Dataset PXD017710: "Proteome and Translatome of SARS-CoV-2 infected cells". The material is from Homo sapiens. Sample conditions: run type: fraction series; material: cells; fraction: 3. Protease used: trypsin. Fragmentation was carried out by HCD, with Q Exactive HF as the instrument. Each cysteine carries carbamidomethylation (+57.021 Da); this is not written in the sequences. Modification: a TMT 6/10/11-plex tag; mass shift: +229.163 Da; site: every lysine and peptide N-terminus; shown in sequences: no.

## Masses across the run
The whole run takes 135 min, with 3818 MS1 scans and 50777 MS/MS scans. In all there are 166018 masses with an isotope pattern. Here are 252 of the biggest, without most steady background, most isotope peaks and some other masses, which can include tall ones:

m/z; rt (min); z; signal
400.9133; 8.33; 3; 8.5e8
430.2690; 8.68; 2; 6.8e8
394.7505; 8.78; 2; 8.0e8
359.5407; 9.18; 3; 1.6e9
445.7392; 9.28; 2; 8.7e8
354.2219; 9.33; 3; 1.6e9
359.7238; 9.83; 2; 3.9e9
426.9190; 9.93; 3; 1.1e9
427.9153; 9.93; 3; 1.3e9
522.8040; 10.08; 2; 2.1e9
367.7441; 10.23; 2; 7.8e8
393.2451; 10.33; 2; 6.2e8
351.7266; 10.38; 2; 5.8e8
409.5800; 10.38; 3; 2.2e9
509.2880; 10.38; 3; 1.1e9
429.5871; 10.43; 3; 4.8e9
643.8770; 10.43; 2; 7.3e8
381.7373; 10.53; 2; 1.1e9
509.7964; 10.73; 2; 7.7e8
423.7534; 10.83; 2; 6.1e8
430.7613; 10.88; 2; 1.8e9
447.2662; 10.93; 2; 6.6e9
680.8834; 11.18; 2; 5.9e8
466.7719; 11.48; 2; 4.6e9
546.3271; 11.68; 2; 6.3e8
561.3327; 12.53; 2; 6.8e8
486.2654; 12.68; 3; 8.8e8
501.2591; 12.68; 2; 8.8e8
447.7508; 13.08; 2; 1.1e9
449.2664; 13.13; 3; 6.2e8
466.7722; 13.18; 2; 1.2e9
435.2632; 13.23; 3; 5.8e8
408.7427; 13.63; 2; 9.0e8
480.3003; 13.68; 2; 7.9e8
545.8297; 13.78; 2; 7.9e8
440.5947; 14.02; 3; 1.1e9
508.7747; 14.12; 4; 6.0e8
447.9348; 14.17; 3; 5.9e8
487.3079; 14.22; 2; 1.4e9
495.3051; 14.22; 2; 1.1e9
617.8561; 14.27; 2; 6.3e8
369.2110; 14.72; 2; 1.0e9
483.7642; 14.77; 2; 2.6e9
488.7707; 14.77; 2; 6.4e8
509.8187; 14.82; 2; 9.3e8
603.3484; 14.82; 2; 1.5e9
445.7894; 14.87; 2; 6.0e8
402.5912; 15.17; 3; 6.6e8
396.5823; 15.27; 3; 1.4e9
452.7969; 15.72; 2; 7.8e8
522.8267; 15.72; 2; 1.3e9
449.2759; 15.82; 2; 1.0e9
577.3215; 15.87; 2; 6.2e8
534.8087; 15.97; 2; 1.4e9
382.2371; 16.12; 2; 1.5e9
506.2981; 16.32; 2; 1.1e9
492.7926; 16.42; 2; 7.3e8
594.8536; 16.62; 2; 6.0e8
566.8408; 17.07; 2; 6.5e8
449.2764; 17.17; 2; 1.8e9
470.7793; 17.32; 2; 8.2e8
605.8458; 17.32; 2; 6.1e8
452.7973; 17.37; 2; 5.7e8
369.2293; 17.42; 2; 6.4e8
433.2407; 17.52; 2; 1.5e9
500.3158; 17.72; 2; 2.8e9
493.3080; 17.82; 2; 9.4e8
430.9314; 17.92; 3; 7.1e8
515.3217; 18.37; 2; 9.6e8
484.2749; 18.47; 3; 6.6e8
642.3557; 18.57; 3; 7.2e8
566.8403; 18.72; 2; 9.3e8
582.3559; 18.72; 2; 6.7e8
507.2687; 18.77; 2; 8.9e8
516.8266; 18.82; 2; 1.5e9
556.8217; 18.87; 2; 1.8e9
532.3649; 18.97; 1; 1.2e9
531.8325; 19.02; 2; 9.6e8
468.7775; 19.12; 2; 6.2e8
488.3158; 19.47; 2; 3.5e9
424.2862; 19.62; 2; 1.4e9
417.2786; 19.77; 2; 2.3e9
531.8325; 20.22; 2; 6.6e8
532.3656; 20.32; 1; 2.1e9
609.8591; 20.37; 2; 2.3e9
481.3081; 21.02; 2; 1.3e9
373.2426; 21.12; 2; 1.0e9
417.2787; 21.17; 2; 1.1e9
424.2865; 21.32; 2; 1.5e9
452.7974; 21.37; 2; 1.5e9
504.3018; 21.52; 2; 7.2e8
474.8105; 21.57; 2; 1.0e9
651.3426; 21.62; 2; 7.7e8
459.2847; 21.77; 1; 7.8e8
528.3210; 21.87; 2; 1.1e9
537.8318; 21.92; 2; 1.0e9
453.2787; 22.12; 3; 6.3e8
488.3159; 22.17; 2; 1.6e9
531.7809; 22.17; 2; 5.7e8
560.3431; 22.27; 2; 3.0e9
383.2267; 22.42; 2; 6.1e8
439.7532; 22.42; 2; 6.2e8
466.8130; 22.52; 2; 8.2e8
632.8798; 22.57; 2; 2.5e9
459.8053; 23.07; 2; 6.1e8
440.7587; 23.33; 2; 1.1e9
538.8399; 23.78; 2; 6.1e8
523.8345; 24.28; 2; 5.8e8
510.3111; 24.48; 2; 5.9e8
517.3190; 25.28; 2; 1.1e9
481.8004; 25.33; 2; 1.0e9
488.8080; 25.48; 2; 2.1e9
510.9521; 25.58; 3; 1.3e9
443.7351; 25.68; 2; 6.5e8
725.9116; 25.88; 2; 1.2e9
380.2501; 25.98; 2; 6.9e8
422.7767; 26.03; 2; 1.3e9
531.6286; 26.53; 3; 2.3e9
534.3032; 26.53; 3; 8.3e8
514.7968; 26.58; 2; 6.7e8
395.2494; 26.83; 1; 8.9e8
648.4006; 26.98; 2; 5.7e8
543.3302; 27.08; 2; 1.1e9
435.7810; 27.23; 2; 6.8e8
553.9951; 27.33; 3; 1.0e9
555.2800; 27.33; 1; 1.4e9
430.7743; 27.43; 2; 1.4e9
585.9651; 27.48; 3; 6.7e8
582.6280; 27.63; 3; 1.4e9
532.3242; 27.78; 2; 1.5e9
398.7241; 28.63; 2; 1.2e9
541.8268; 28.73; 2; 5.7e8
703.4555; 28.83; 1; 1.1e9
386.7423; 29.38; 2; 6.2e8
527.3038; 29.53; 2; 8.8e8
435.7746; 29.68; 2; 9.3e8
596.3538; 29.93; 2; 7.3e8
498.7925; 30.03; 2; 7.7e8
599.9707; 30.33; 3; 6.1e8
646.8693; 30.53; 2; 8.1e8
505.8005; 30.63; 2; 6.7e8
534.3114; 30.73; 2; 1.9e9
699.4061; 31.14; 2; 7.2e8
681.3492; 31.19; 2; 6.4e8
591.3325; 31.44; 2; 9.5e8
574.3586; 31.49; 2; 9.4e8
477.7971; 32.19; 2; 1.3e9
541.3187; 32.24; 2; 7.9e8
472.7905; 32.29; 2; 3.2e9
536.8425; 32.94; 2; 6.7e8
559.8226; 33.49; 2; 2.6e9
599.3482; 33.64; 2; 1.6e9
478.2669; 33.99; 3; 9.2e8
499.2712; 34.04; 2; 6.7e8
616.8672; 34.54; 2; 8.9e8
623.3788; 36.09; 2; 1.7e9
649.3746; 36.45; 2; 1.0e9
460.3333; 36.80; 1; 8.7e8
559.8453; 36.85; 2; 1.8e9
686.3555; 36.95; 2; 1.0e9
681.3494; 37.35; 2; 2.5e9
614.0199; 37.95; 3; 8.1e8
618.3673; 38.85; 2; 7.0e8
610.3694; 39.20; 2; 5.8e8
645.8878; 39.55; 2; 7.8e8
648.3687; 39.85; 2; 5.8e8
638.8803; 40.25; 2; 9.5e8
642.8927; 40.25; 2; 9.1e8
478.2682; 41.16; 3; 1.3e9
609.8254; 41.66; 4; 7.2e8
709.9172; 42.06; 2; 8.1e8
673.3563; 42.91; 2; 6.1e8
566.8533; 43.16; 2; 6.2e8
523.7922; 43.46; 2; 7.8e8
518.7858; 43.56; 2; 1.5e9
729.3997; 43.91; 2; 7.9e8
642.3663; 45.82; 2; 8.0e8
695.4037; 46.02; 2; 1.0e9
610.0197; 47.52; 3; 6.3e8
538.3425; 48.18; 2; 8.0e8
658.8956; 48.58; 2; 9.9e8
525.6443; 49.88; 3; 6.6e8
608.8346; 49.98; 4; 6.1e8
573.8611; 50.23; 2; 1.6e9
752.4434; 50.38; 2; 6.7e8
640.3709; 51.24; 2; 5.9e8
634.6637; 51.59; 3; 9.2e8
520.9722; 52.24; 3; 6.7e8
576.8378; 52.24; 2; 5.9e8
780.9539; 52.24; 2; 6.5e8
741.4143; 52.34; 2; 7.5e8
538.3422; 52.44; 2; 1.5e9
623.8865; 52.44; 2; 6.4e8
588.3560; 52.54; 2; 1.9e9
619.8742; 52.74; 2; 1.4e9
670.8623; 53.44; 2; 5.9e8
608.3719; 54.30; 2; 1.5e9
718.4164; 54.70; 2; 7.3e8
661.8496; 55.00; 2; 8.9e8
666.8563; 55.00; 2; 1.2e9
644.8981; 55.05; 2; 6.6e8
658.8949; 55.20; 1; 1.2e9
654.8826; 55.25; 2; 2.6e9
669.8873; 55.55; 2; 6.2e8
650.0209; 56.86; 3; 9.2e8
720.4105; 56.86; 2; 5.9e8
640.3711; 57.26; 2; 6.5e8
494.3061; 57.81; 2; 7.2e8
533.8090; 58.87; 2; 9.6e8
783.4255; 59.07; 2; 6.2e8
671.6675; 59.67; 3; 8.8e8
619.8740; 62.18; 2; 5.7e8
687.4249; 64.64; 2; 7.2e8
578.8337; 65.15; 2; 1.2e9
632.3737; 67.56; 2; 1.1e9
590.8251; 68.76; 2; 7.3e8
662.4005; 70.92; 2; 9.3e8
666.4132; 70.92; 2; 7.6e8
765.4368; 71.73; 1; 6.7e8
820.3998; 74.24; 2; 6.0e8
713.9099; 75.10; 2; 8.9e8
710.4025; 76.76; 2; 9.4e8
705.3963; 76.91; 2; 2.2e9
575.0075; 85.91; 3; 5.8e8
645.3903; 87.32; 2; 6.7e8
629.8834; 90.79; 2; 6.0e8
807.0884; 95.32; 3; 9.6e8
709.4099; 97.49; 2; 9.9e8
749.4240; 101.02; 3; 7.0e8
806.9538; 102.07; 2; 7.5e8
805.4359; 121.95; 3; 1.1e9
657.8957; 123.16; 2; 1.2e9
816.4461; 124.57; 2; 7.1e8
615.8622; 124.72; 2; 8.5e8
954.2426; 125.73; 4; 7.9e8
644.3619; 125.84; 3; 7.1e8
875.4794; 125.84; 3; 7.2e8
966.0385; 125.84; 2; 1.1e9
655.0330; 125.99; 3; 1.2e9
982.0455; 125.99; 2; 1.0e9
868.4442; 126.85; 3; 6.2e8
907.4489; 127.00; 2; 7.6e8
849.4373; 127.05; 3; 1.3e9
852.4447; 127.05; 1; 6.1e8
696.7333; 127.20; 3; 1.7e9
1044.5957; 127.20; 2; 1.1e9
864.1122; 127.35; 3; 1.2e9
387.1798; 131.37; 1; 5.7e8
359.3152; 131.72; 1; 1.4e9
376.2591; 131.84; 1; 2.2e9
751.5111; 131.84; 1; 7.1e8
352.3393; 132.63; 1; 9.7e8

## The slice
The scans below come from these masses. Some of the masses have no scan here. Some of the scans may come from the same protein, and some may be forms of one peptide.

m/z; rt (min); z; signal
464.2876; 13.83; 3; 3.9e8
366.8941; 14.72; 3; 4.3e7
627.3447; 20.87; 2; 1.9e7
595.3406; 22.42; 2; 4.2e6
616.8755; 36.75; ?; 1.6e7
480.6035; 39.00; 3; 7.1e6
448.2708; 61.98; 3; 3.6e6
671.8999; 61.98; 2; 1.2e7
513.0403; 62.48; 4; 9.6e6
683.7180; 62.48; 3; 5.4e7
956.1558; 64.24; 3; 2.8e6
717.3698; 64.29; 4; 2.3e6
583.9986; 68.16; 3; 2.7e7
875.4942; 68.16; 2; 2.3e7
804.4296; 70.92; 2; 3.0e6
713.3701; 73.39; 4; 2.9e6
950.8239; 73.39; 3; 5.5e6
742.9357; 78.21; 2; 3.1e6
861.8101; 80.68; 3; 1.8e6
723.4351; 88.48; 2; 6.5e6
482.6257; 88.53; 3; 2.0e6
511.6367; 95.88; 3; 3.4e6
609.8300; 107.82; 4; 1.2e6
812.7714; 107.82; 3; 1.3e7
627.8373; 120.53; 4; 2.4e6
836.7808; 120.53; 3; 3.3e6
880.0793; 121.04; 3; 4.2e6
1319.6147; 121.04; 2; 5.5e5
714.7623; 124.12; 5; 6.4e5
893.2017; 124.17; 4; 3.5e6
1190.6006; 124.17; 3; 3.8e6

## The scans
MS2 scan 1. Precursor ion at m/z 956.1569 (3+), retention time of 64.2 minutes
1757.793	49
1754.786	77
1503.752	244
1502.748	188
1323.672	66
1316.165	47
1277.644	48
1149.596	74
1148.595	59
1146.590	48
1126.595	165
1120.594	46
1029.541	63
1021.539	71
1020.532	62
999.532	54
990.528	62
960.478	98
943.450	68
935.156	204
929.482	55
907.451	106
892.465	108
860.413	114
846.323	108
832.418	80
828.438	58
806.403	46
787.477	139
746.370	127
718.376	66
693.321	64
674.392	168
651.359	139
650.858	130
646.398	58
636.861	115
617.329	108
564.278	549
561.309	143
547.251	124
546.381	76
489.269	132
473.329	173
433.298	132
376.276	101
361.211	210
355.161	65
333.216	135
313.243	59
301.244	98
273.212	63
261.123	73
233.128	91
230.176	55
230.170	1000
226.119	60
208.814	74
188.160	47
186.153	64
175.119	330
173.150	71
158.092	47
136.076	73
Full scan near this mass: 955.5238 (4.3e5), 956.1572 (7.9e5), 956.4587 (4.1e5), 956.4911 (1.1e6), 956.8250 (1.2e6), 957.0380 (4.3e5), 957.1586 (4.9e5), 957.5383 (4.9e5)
Peak annotations: 230.17 whole tag | 564.28 y4 | 175.12 y1 | 1503.75 y12 M+1 | 361.21 b1 | 1502.75 y12 | 333.22 a1 | 489.27 b2 | 746.37 b4 | 547.25 y4-NH3 | 860.41 b5 | 617.33 b3 | 907.45 y7 | 832.42 a5 | 1149.60 y9 M+1 | 136.08 Imm-Y | 1021.54 y8 M+1 | 943.45 b6-CH4SO | 718.38 a4 | 355.16 internal PQE | 693.32 y5 | 1020.53 y8 | 1148.60 y9 | 1277.64 y10 | 158.09 y1-NH3 | 806.40 y6
Assignment: MQQENM(+15.99)KPQEQLTLEPYER [0.99]

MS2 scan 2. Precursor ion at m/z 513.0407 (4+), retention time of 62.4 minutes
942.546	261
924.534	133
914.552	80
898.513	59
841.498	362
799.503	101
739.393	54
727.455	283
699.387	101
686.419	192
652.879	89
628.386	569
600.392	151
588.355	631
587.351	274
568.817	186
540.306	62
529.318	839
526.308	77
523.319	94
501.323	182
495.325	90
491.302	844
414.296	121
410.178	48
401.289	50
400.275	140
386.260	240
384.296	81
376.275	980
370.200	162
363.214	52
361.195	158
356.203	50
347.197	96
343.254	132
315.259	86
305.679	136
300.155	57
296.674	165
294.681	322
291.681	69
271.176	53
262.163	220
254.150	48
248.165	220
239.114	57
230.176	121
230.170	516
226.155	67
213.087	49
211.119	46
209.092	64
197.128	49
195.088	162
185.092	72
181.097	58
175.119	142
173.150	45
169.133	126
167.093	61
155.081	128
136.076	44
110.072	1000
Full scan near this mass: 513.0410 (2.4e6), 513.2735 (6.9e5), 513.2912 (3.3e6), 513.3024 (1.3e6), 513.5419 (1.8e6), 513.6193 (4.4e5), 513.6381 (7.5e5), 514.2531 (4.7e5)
Peak annotations: 110.07 Imm-H | 376.28 y1 | 491.30 y2 | 529.32 b3 | 588.36 y3 | 628.39 b4 | 230.17 whole tag | 841.50 b6 | 294.68 y3++ | 727.46 b5 | 942.55 b7 | 568.82 b9++ | 501.32 a3 | 195.09 internal HG | 600.39 a4 | 400.28 b2 | 924.53 b7-H2O | 343.25 b1 | 155.08 internal GP | 169.13 internal PV-CO | 699.39 y4-H2O | 315.26 a1 | 914.55 a7 | 185.09 internal PD-CO | 540.31 b8++ | 167.09 internal HG-CO | 239.11 internal TH | 197.13 internal PV | 213.09 internal PD | 254.15 internal GPV | 410.18 internal NTHG | 211.12 internal TH-CO
Assignment: LGEVVNTHGPVEPDK [0.99]

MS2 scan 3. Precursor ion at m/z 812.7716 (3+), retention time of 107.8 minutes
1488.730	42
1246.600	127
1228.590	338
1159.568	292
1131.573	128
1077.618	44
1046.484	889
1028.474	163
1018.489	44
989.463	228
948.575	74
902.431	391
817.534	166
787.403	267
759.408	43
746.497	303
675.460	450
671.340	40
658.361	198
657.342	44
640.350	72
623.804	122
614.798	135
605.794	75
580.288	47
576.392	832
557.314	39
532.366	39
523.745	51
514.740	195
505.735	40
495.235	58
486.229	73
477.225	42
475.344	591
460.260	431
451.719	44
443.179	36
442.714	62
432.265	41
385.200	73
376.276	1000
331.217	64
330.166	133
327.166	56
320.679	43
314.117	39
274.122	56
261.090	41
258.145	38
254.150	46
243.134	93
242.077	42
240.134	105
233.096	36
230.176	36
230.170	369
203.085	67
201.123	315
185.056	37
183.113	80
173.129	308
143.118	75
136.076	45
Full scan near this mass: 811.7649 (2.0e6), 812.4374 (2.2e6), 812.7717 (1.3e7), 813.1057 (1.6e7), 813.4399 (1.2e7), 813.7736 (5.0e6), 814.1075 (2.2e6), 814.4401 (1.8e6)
Peak annotations: 376.28 y1 | 1046.48 b8 | 576.39 y3 | 475.34 y2 | 675.46 y4 | 460.26 b2 | 902.43 b6 | 230.17 whole tag | 1228.59 b10-H2O | 201.12 internal IS | 173.13 internal IS-CO | 746.50 y5 | 1159.57 b9 | 787.40 b5 | 989.46 b7 | 658.36 b4 | 817.53 y6 | 1028.47 b8-H2O | 330.17 internal SLE | 1131.57 a9 | 1246.60 b10 | 240.13 internal SGI-H2O | 243.13 internal LE | 183.11 internal IS-H2O | 948.58 y7 | 640.35 b4-H2O | 203.09 internal MA | 331.22 b1 | 274.12 internal MAA | 1018.49 a8 | 1077.62 y8 | 759.41 a5 | 1488.73 b12 | 432.27 a2 | 261.09 internal EM | 557.31 b3 | 258.15 internal SGI | 443.18 internal PTED | 233.10 internal EM-CO
Assignment: TEPTEDSGISLEMAAVTVK [0.99]

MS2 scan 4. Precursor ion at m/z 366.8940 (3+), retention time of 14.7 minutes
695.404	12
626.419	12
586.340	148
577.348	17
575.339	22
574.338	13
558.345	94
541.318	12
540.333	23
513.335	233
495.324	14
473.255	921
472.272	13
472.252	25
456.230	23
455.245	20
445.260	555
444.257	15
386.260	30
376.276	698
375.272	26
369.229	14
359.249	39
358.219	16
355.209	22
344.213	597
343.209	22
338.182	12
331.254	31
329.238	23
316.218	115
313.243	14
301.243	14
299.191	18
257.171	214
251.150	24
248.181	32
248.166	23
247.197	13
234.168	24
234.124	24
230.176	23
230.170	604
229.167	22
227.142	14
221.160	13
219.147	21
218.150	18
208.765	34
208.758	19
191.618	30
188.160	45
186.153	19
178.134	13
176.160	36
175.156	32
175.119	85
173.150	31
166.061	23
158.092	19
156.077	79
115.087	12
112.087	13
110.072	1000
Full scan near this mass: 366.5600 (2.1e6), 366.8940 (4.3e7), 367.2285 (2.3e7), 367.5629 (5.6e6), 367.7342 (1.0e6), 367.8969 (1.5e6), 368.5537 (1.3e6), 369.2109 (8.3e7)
Peak annotations: 376.28 y1 | 230.17 whole tag | 344.21 b2 | 316.22 a2 | 359.25 y1-NH3 | 455.25 b3-NH3 | 472.27 b3
Assignment: GGQPGPK [0.75]

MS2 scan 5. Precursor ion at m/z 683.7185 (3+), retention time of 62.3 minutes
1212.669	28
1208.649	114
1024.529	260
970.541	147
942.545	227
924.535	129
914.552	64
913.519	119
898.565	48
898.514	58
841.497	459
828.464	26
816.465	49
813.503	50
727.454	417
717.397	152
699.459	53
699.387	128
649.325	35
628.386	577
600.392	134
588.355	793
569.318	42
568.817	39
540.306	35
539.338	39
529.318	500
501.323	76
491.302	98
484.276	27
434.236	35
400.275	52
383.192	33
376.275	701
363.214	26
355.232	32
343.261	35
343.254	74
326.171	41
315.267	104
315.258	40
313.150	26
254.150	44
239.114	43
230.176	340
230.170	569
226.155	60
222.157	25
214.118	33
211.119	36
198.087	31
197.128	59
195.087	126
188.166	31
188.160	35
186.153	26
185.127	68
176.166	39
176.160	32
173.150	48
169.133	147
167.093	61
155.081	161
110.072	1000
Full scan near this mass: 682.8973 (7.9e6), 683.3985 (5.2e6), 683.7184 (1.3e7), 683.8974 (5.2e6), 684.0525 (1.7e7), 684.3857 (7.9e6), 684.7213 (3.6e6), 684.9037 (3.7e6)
The same neutral mass as scan 2, at another charge and at about the same time. Shared peaks include scan 2's b5, b6, b7, b8++, b9++, y1, y2 and y3.
Peak annotations: 110.07 Imm-H | 588.36 y3 | 376.28 y1 | 628.39 b4 | 230.17 whole tag | 529.32 b3 | 841.50 b6 | 727.45 b5 | 942.55 b7 | 155.08 internal GP | 717.40 y4 | 169.13 internal PV-CO | 970.54 y7 | 600.39 a4 | 924.54 b7-H2O | 699.39 y4-H2O | 195.09 internal HG | 913.52 y6 | 1208.65 y9 | 491.30 y2 | 501.32 a3 | 343.25 b1 | 914.55 a7 | 167.09 internal HG-CO | 197.13 internal PV | 699.46 a5 | 400.28 b2 | 813.50 a6 | 816.47 y5 | 254.15 internal GPV | 239.11 internal TH | 569.32 b9++ M+1 | 326.17 internal PVE | 315.26 a1 | 568.82 b9++ | 211.12 internal TH-CO | 540.31 b8++ | 383.19 internal GPVE | 214.12 internal VN
Assignment: LGEVVNTHGPVEPDK [0.99]

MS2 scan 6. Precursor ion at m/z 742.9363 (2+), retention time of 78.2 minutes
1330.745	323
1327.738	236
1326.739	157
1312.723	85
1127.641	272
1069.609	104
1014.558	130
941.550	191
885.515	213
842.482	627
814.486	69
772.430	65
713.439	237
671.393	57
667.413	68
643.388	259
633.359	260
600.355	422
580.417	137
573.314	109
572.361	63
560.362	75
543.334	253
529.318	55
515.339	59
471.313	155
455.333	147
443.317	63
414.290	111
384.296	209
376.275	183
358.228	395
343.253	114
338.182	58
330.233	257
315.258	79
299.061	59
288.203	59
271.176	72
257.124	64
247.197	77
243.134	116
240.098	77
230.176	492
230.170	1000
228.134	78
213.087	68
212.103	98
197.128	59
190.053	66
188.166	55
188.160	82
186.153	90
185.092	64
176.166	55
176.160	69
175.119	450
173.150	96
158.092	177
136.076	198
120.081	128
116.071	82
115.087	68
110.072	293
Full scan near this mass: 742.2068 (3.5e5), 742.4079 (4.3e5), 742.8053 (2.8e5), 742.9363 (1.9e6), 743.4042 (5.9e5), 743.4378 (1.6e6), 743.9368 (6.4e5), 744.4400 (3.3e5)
Peak annotations: 230.17 whole tag | 842.48 b5 | 175.12 y1 | 600.36 b3 | 358.23 b1 | 1127.64 y9 | 643.39 y5 | 330.23 a1 | 713.44 b4 | 885.52 y7 | 941.55 b6 | 158.09 y1-NH3 | 471.31 b2 | 1014.56 y8 | 1069.61 b7 | 271.18 y2-NH3 | 814.49 a5 | 772.43 y6 | 572.36 a3 | 443.32 a2 | 288.20 y2
Assignment: QLELEVQQLR [0.99]

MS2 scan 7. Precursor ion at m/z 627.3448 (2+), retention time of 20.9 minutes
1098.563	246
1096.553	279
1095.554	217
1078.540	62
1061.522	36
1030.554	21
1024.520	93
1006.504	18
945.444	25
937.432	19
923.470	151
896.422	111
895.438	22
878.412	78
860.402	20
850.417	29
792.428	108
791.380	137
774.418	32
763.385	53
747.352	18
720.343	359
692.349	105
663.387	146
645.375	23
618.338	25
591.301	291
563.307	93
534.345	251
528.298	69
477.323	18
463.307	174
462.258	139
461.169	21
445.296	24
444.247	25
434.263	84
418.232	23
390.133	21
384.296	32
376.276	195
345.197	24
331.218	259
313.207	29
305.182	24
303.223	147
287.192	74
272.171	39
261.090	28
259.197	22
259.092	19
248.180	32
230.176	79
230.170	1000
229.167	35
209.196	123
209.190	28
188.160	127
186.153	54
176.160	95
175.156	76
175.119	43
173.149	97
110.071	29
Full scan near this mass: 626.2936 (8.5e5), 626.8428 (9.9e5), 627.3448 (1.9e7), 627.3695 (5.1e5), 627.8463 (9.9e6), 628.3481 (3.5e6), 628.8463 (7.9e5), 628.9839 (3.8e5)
Peak annotations: 230.17 whole tag | 720.34 b4 | 591.30 b3 | 331.22 b1 | 534.35 y3 | 376.28 y1 | 463.31 y2 | 923.47 y6 | 303.22 a1 | 663.39 y4 | 462.26 b2 | 791.38 b5 | 792.43 y5 | 692.35 a4 | 563.31 a3 | 434.26 a2 | 878.41 b6 | 763.39 a5 | 774.42 y5-H2O | 850.42 a6 | 261.09 internal ME | 444.25 b2-H2O | 618.34 p-H2O++ | 445.30 y2-H2O | 645.38 y4-H2O | 390.13 internal MEE | 461.17 internal MEEA | 860.40 b6-H2O | 259.09 internal EE
Assignment: TMEEASK [0.99]

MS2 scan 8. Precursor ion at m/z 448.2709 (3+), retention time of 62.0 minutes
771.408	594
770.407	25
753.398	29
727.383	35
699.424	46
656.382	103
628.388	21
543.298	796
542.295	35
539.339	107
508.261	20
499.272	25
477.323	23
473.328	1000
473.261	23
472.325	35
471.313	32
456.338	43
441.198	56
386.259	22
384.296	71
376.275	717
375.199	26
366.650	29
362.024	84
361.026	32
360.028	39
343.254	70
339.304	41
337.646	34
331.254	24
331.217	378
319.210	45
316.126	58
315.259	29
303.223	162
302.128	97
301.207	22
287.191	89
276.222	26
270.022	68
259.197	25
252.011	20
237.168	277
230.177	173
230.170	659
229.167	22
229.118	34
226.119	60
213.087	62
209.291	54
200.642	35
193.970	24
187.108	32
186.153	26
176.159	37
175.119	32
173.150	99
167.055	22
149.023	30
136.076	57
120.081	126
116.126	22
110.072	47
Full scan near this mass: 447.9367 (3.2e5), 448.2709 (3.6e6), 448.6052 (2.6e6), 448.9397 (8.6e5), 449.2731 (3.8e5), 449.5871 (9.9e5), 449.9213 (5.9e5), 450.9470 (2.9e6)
Peak annotations: 473.33 y2 | 543.30 b3 | 376.28 y1 | 230.17 whole tag | 771.41 b5 | 331.22 b1 | 237.17 y2++ | 303.22 a1 | 656.38 b4 | 213.09 internal PD | 441.20 internal PDID | 229.12 internal DI | 753.40 b5-H2O | 628.39 a4
Assignment: TPDIDVPK [0.99]

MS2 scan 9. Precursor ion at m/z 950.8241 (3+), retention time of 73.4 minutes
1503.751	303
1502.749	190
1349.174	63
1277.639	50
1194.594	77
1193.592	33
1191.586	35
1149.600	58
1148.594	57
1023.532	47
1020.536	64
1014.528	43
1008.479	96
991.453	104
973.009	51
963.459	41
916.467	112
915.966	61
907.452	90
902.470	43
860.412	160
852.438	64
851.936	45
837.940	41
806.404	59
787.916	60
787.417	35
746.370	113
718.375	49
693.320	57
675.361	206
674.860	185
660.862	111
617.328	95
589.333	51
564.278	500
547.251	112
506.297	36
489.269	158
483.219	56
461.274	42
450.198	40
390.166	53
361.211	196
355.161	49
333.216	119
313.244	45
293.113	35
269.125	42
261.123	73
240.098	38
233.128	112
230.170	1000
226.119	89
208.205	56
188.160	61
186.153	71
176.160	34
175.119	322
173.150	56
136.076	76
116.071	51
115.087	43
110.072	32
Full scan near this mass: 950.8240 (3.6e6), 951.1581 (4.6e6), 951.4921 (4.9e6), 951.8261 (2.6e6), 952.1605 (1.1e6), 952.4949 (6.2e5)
Relative to scan 1, the neutral mass is about 16.00 Da lighter. Shared peaks include scan 1's y4, y5, y6, y7, y8, y9, y10 and y12.
Peak annotations: 230.17 whole tag | 564.28 y4 | 175.12 y1 | 1503.75 y12 M+1 | 675.36 b7++ M+1 | 361.21 b1 | 1502.75 y12 | 674.86 b7++ | 860.41 b5 | 489.27 b2 | 333.22 a1 | 746.37 b4 | 547.25 y4-NH3 | 916.47 b11++ M+1 | 233.13 internal PY-CO | 991.45 b6 | 617.33 b3 | 907.45 y7 | 226.12 internal PQ | 136.08 Imm-Y | 261.12 internal PY | 852.44 b10++ M+1 | 1020.54 y8 | 915.97 b11++ | 787.92 b9++ M+1 | 806.40 y6 | 1149.60 y9 M+1 | 693.32 y5 | 1148.59 y9 | 483.22 internal PQEQ | 390.17 internal EPY | 589.33 a3 | 1277.64 y10 | 718.38 a4 | 355.16 internal PQE | 851.94 b10++ | 1014.53 b13-NH3++ | 461.27 a2 | 963.46 a6 | 450.20 y3-NH3 | 787.42 b9++ | 293.11 internal YE
Assignment: MQQENMKPQEQLTLEPYER [0.99]

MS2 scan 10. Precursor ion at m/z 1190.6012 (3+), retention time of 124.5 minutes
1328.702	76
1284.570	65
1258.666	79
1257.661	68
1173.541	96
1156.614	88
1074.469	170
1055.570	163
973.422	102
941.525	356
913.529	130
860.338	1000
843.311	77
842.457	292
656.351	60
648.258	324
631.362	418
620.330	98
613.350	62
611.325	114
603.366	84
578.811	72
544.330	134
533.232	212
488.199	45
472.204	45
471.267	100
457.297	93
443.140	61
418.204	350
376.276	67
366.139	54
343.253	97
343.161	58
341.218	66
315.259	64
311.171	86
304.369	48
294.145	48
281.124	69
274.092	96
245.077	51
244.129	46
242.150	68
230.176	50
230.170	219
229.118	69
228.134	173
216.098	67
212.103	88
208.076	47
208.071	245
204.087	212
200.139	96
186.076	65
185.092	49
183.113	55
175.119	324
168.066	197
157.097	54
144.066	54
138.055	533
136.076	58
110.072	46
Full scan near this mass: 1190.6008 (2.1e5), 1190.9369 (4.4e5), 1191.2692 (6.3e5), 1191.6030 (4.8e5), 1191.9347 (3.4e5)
Peak annotations: 860.34 y7 | 631.36 b4 | 941.53 b7 | 418.20 y3 | 648.26 y5 | 175.12 y1 | 842.46 b6 | 230.17 whole tag | 533.23 y4 | 228.13 internal LN | 1074.47 y9 | 1055.57 b8 | 544.33 b3 | 913.53 a7 | 973.42 y8 | 343.25 b1 | 200.14 internal LN-CO | 1173.54 y10 | 457.30 b2 | 212.10 internal PN | 1156.61 b9 | 311.17 internal PNV | 603.37 a4 | 1258.67 b10 M+1 | 843.31 y7-NH3 | 1328.70 b11 | 229.12 internal VE | 242.15 internal IQ | 1257.66 b10 | 216.10 internal NT | 341.22 internal LNI | 1284.57 y11-NH3 | 315.26 a1 | 613.35 b4-H2O | 443.14 internal PDDD | 343.16 internal DLN | 157.10 internal GV | 245.08 internal ED | 185.09 internal SP | 244.13 internal SGV | 472.20 internal EDLN
Assignment: INSSPNVNTTASGVEDLNIIQVTIPDDDNER [0.99]

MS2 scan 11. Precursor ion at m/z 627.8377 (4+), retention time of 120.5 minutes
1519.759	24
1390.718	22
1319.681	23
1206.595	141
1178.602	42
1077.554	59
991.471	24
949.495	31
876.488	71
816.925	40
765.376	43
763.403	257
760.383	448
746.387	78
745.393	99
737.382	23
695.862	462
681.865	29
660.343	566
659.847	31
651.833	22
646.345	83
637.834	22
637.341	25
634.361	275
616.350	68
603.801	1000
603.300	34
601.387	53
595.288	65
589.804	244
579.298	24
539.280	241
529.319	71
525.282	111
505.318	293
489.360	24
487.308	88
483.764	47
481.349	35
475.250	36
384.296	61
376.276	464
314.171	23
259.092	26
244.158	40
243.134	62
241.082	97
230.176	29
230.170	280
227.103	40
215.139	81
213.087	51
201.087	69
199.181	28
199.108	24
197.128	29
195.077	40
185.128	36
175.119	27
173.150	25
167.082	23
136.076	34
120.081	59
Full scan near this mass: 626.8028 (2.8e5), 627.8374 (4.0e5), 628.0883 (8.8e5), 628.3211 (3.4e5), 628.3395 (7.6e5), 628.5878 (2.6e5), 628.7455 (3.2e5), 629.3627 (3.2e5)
Peak annotations: 603.80 b8++ | 660.34 b9++ | 376.28 y1 | 695.86 b10++ | 760.38 b11++ | 505.32 y2 | 230.17 whole tag | 634.36 y3 | 763.40 y4 | 539.28 b7++ | 1206.60 b8 | 745.39 y4-H2O | 241.08 internal EE-H2O | 487.31 y2-H2O | 215.14 internal EL-CO | 876.49 y5 | 201.09 internal AE | 616.35 y3-H2O | 595.29 b8-NH3++ | 243.13 internal EL | 120.08 Imm-F | 1077.55 b7 | 1178.60 a8 | 816.93 b12++ | 244.16 y2-H2O++ | 475.25 b6++ | 185.13 internal LA | 949.50 b6 | 259.09 internal EE | 1519.76 b11 | 314.17 internal ELA | 1319.68 b9 | 1390.72 b10 | 651.83 b9-NH3++
Assignment: RFEETGQELAELLEEEK [0.99]

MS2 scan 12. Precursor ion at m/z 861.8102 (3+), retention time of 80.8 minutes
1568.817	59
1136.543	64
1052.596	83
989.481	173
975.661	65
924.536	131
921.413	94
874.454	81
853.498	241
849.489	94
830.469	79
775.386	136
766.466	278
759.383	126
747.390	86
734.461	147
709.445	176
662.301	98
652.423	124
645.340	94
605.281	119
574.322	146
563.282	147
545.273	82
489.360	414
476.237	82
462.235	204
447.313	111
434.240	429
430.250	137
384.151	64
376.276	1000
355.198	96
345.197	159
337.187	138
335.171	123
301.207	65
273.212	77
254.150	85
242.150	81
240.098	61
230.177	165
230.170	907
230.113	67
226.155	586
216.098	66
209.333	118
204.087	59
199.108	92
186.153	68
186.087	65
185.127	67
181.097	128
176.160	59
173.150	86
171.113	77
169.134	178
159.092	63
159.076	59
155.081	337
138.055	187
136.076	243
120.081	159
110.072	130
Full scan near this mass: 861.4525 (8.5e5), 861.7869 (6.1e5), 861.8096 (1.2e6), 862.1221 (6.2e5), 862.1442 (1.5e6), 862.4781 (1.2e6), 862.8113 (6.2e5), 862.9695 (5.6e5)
Peak annotations: 376.28 y1 | 230.17 whole tag | 853.50 y10-H2O++ | 989.48 b7-H2O | 120.08 Imm-F | 430.25 b2 | 759.38 b5 | 645.34 b4 | 273.21 a1 | 301.21 b1 | 975.66 y4 | 1136.54 b8
Assignment: AESQNTFEETELELKK [0.90]

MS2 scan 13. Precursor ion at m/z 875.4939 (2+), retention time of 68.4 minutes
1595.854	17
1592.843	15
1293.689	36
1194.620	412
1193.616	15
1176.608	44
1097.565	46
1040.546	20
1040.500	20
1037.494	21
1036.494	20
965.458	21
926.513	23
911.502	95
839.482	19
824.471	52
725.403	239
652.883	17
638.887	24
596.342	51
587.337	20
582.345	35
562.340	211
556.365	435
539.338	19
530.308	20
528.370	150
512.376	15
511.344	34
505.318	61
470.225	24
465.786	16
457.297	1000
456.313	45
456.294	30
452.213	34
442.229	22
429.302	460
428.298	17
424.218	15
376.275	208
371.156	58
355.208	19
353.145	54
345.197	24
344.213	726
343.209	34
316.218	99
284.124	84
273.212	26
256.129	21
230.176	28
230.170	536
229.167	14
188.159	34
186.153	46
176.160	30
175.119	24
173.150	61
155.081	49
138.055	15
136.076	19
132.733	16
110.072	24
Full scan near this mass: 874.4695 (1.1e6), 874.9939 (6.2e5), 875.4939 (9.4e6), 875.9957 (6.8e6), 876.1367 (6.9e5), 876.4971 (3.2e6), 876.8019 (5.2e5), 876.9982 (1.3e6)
Peak annotations: 457.30 b2 | 344.21 b1 | 230.17 whole tag | 429.30 a2 | 556.37 b3 | 1194.62 y9 | 725.40 y4 | 562.34 y3 | 376.28 y1 | 528.37 a3 | 316.22 a1 | 911.50 y6 | 284.12 internal PGE | 505.32 y2 | 371.16 internal PGES | 824.47 y5 | 155.08 internal PG | 1097.57 y8 | 1176.61 y9-H2O | 1293.69 y10 | 470.23 internal PGESV | 926.51 b7 | 1040.55 y7 | 839.48 b6 | 136.08 Imm-Y | 539.34 b3-NH3
Assignment: NLVPGESVYGEK [0.99]

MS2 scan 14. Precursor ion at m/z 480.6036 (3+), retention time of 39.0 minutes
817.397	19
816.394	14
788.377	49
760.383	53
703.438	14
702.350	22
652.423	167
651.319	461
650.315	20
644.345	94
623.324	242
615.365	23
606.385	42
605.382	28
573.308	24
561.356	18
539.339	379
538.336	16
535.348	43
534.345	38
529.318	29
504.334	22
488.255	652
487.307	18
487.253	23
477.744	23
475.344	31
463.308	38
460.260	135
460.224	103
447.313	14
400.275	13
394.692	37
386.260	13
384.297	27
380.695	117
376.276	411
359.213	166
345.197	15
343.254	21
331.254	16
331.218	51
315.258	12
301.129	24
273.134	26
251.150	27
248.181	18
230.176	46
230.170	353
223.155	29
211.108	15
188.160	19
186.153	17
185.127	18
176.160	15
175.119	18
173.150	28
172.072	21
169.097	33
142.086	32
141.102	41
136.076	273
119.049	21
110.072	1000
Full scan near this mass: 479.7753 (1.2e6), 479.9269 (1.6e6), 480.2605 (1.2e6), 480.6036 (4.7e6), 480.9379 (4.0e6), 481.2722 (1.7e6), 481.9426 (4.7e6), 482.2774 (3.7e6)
Peak annotations: 110.07 Imm-H | 488.26 b2 | 651.32 b3 | 376.28 y1 | 539.34 y2 | 230.17 whole tag | 136.08 Imm-Y | 623.32 a3 | 652.42 y3 | 359.21 b1 | 460.26 a2 | 760.38 a4 | 331.22 a1 | 788.38 b4 | 394.69 b4++ | 223.16 internal HL-CO | 251.15 internal HL | 273.13 internal YH-CO | 301.13 internal YH
Assignment: EEYHLYK [0.99]

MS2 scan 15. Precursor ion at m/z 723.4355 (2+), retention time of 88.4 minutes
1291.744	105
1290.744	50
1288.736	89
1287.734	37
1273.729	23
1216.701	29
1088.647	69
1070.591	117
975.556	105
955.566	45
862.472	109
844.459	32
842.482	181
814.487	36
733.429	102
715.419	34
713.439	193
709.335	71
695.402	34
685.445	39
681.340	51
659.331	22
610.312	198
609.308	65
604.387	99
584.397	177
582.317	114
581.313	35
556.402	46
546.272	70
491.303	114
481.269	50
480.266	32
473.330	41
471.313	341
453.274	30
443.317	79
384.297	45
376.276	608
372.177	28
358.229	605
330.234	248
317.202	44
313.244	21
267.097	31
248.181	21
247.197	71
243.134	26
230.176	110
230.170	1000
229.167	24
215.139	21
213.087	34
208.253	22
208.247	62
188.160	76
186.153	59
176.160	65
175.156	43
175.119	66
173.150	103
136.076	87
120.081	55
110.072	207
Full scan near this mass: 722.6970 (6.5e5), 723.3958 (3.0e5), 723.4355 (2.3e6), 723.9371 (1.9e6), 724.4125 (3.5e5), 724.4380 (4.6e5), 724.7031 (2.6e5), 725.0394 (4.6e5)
Peak annotations: 230.17 whole tag | 376.28 y1 | 358.23 b1 | 471.31 b2 | 330.23 a1 | 713.44 b4 | 842.48 b5 | 584.40 b3 | 1070.59 b7 | 491.30 y2 | 862.47 y5 | 975.56 y6 | 733.43 y4 | 604.39 y3 | 443.32 a2 | 1088.65 y7 | 556.40 a3 | 955.57 b6 | 685.45 a4 | 814.49 a5 | 715.42 y4-H2O | 844.46 y5-H2O | 372.18 internal LEE | 243.13 internal LE | 215.14 internal LE-CO
Assignment: QLLEELDK [0.99]

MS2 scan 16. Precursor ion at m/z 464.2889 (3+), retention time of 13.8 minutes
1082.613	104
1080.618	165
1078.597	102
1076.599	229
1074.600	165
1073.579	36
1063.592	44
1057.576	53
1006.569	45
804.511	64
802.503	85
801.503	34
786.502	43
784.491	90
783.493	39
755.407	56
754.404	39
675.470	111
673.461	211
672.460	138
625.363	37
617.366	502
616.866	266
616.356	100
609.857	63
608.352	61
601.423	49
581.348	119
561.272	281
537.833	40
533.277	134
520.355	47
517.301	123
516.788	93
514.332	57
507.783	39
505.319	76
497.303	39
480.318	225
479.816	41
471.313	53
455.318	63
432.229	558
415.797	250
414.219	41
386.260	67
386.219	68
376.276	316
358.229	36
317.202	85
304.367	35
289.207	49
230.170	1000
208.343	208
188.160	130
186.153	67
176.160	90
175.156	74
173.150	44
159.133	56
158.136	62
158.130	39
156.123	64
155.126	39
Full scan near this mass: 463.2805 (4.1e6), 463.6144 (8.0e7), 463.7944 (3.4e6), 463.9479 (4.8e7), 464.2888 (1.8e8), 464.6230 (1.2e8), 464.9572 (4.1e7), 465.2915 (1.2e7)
Peak annotations: none
Assignment: no confident match

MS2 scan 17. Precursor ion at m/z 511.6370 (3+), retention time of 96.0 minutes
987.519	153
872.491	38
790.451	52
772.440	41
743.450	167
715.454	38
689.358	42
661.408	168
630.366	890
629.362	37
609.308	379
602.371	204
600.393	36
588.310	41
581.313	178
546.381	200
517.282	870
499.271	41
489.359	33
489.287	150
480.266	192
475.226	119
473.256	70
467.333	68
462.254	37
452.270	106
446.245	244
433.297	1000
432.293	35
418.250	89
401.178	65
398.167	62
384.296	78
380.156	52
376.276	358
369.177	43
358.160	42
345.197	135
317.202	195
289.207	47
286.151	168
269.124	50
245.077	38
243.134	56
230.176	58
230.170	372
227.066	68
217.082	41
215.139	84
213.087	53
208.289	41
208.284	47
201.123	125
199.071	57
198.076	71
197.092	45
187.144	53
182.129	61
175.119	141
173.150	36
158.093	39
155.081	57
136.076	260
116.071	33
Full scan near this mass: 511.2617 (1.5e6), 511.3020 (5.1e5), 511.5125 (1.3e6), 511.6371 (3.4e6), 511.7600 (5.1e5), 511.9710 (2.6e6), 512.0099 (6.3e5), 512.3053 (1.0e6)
Peak annotations: 433.30 y2 | 630.37 b4 | 517.28 b3 | 230.17 whole tag | 376.28 y1 | 446.25 b2 | 602.37 a4 | 546.38 y3 | 317.20 a1 | 661.41 y4 | 743.45 b5 | 987.52 b7 | 489.29 a3 | 345.20 b1 | 452.27 y6++ | 418.25 a2 | 215.14 internal LE-CO | 227.07 internal ED-H2O | 243.13 internal LE | 790.45 y5 | 358.16 internal LED | 772.44 y5-H2O | 499.27 b3-H2O | 217.08 internal ED-CO | 872.49 b6 | 715.45 a5 | 245.08 internal ED
Assignment: DTALLEDLGK [0.99]

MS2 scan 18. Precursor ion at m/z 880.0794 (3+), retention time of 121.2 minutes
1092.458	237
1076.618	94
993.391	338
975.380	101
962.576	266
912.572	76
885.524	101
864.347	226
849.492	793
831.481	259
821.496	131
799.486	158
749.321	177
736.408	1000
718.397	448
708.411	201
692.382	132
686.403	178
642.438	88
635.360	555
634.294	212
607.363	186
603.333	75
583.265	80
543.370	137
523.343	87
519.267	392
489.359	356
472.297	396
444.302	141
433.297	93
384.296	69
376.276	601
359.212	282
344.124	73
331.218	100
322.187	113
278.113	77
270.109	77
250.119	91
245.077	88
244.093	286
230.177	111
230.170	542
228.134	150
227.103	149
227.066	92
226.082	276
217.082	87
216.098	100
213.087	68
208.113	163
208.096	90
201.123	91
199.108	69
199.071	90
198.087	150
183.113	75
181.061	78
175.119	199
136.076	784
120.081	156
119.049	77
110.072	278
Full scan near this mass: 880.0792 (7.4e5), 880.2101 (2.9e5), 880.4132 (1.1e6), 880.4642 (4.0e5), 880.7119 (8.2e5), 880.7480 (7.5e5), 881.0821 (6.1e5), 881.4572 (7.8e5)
Peak annotations: 736.41 b4 | 849.49 b5 | 136.08 Imm-Y | 635.36 b3 | 230.17 whole tag | 718.40 b4-H2O | 472.30 b2 | 519.27 y4-CH4SO | 993.39 y8-CH4SO | 244.09 internal NE | 359.21 b1 | 226.08 internal NE-H2O | 962.58 b6 | 831.48 b5-H2O | 1092.46 y9-CH4SO | 864.35 y7-CH4SO | 634.29 y5-CH4SO | 708.41 a4 | 175.12 y1 | 607.36 a3 | 749.32 y6-CH4SO | 120.08 Imm-F | 228.13 internal LN | 444.30 a2 | 821.50 a5 | 322.19 y2 | 216.10 internal NE-CO | 331.22 a1 | 1076.62 b7 | 227.07 internal ED-H2O | 250.12 internal NY-CO | 245.08 internal ED | 217.08 internal ED-CO | 583.27 y4 | 278.11 internal NY
Assignment: ELYTLLNENYVEDDDNM(+15.99)FR [0.99]

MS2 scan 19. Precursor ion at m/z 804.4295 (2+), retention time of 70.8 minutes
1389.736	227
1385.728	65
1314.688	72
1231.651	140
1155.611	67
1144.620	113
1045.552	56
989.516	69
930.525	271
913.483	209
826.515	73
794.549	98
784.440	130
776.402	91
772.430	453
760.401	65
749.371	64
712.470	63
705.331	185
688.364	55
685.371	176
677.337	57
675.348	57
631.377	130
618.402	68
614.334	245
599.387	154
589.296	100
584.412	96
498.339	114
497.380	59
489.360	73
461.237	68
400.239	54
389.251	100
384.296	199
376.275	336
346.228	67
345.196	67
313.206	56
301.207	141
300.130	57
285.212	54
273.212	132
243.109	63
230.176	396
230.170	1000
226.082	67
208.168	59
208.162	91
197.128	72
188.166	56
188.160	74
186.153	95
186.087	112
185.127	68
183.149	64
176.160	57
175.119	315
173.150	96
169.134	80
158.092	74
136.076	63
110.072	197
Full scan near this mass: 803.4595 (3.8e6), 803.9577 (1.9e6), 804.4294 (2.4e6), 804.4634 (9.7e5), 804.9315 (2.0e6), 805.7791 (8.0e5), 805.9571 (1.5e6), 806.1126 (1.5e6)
Peak annotations: 230.17 whole tag | 772.43 p-CH4SO++ | 175.12 y1 | 930.53 y8 | 614.33 b4-CH4SO | 913.48 b7-CH4SO | 685.37 b5-CH4SO | 1231.65 y11 | 631.38 y5 | 784.44 b6-CH4SO | 1144.62 y10 | 389.25 y3 | 158.09 y1-NH3 | 1155.61 b9-CH4SO | 749.37 b5 | 1045.55 y9 | 400.24 b2-CH4SO
Assignment: M(+15.99)SVDAVEIETLR [0.99]

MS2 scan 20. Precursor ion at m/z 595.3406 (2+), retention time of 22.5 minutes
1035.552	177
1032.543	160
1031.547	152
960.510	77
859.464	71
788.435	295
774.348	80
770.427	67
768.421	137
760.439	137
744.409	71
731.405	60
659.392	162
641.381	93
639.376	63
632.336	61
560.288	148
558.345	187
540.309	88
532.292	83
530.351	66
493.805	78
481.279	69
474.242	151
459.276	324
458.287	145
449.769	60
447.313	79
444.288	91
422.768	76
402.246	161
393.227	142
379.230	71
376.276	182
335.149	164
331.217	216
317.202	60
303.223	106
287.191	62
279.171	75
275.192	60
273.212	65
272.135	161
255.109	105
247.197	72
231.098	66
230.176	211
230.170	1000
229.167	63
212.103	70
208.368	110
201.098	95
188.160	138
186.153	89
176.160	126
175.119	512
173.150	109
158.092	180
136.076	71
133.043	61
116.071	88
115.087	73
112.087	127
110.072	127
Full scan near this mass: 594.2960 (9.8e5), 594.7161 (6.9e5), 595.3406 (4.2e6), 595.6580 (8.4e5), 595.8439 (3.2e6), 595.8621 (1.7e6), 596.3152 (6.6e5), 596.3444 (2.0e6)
Peak annotations: 230.17 whole tag | 175.12 y1 | 459.28 b2 | 788.44 b5 | 331.22 b1 | 558.35 b3 | 158.09 y1-NH3 | 659.39 b4 | 272.14 y2-NH3 | 402.25 y3 | 760.44 a5 | 112.09 Imm-R-NH3 | 303.22 a1 | 641.38 b4-H2O | 859.46 y7 | 770.43 b5-H2O | 530.35 a3 | 632.34 y5 | 731.41 y6
Assignment: TQVTELNR [0.99]

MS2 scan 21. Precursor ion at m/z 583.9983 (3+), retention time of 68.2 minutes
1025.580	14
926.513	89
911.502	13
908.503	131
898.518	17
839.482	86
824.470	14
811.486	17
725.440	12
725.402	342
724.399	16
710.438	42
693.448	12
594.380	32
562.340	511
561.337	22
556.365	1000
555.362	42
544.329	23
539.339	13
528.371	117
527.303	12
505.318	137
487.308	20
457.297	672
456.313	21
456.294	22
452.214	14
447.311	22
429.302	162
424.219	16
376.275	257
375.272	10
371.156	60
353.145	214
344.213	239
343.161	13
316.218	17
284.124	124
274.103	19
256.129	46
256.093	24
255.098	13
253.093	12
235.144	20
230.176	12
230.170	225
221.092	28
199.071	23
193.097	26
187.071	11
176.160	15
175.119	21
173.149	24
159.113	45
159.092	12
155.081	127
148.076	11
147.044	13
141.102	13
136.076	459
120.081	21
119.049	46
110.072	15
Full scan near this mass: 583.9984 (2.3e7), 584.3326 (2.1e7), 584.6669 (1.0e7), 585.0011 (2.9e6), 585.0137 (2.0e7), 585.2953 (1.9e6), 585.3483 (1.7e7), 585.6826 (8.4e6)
The same neutral mass as scan 13, at another charge and at about the same time. Recurring here: that scan's b6, b7, y1, y2, y3, y4, y5 and y6.
Peak annotations: 556.37 b3 | 457.30 b2 | 562.34 y3 | 136.08 Imm-Y | 725.40 y4 | 376.28 y1 | 344.21 b1 | 230.17 whole tag | 429.30 a2 | 505.32 y2 | 908.50 b7-H2O | 155.08 internal PG | 284.12 internal PGE | 528.37 a3 | 926.51 b7 | 839.48 b6 | 371.16 internal PGES | 710.44 b5 | 221.09 internal YG | 193.10 internal YG-CO | 256.09 internal GES-H2O | 544.33 y3-H2O | 487.31 y2-H2O | 274.10 internal GES | 316.22 a1 | 898.52 a7 | 811.49 a6 | 1025.58 b8 | 824.47 y5 | 539.34 b3-NH3 | 911.50 y6 | 187.07 internal GE
Assignment: NLVPGESVYGEK [0.99]

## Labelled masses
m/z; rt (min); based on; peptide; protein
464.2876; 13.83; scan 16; no label; -
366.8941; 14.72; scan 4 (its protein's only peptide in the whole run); GGQPGPK (uncertain); RP1L1, if the peptide is right (rests on one peptide)
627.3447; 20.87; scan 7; TMEEASK; NMT1
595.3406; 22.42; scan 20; TQVTELNR; EVPL
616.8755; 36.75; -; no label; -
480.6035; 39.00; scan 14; EEYHLYK; EVPL
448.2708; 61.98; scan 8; TPDIDVPK; WDR44
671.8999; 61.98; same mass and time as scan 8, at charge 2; TPDIDVPK; WDR44
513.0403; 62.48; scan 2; LGEVVNTHGPVEPDK; NMT1
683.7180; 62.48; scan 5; LGEVVNTHGPVEPDK; NMT1
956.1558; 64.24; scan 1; MQQENM(+15.99)KPQEQLTLEPYER; FBL
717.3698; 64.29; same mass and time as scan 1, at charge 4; MQQENM(+15.99)KPQEQLTLEPYER; FBL
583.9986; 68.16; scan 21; NLVPGESVYGEK; FBL
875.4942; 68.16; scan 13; NLVPGESVYGEK; FBL
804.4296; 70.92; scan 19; M(+15.99)SVDAVEIETLR; GTF2I
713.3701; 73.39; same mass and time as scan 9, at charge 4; MQQENMKPQEQLTLEPYER; FBL
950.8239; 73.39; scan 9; MQQENMKPQEQLTLEPYER; FBL
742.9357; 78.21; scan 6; QLELEVQQLR; EVPL
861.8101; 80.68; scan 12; AESQNTFEETELELKK; WDR44
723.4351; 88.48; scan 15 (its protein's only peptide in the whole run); QLLEELDK; HACL1 (rests on one peptide)
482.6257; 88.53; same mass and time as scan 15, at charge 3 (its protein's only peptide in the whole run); QLLEELDK; HACL1 (rests on one peptide)
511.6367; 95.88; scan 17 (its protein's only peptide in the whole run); DTALLEDLGK; METTL26 (rests on one peptide)
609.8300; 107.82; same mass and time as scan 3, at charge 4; TEPTEDSGISLEMAAVTVK; GTF2I
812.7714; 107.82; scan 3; TEPTEDSGISLEMAAVTVK; GTF2I
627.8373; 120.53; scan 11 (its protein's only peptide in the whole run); RFEETGQELAELLEEEK; ARL3 (rests on one peptide)
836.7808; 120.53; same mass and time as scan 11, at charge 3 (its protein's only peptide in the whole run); RFEETGQELAELLEEEK; ARL3 (rests on one peptide)
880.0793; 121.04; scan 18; ELYTLLNENYVEDDDNM(+15.99)FR; NMT1 (or a close relative)
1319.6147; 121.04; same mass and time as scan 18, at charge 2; ELYTLLNENYVEDDDNM(+15.99)FR; NMT1 (or a close relative)
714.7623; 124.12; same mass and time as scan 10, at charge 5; INSSPNVNTTASGVEDLNIIQVTIPDDDNER; GTF2I
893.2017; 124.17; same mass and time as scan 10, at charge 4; INSSPNVNTTASGVEDLNIIQVTIPDDDNER; GTF2I
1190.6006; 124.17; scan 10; INSSPNVNTTASGVEDLNIIQVTIPDDDNER; GTF2I

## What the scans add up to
- Scans 1, 9, 13 and 21: 2 peptides of rRNA 2'-O-methyltransferase fibrillarin (FBL, P22087). These scans cover residues 110-121 and 286-304 of its 321 residues.
- Scans 2, 5, 7 and 18: 3 peptides of Glycylpeptide N-tetradecanoyltransferase 1 (NMT1, P30419). These scans cover residues 108-114, 128-142 and 171-189 of its 496 residues. 1 of the peptides could also come from a close relative.
- Scans 3, 10 and 19: 3 peptides of General transcription factor II-I (GTF2I, P78347). These scans cover residues 102-113, 222-240 and 828-858 of its 998 residues.
- Scans 6, 14 and 20: 3 peptides of Envoplakin (EVPL, Q92817). These scans cover residues 1404-1413, 1490-1497 and 1761-1767 of its 2033 residues.
- Scans 8 and 12: 2 peptides of WD repeat-containing protein 44 (WDR44, Q5JSH3). These scans cover residues 124-139 and 271-278 of its 913 residues.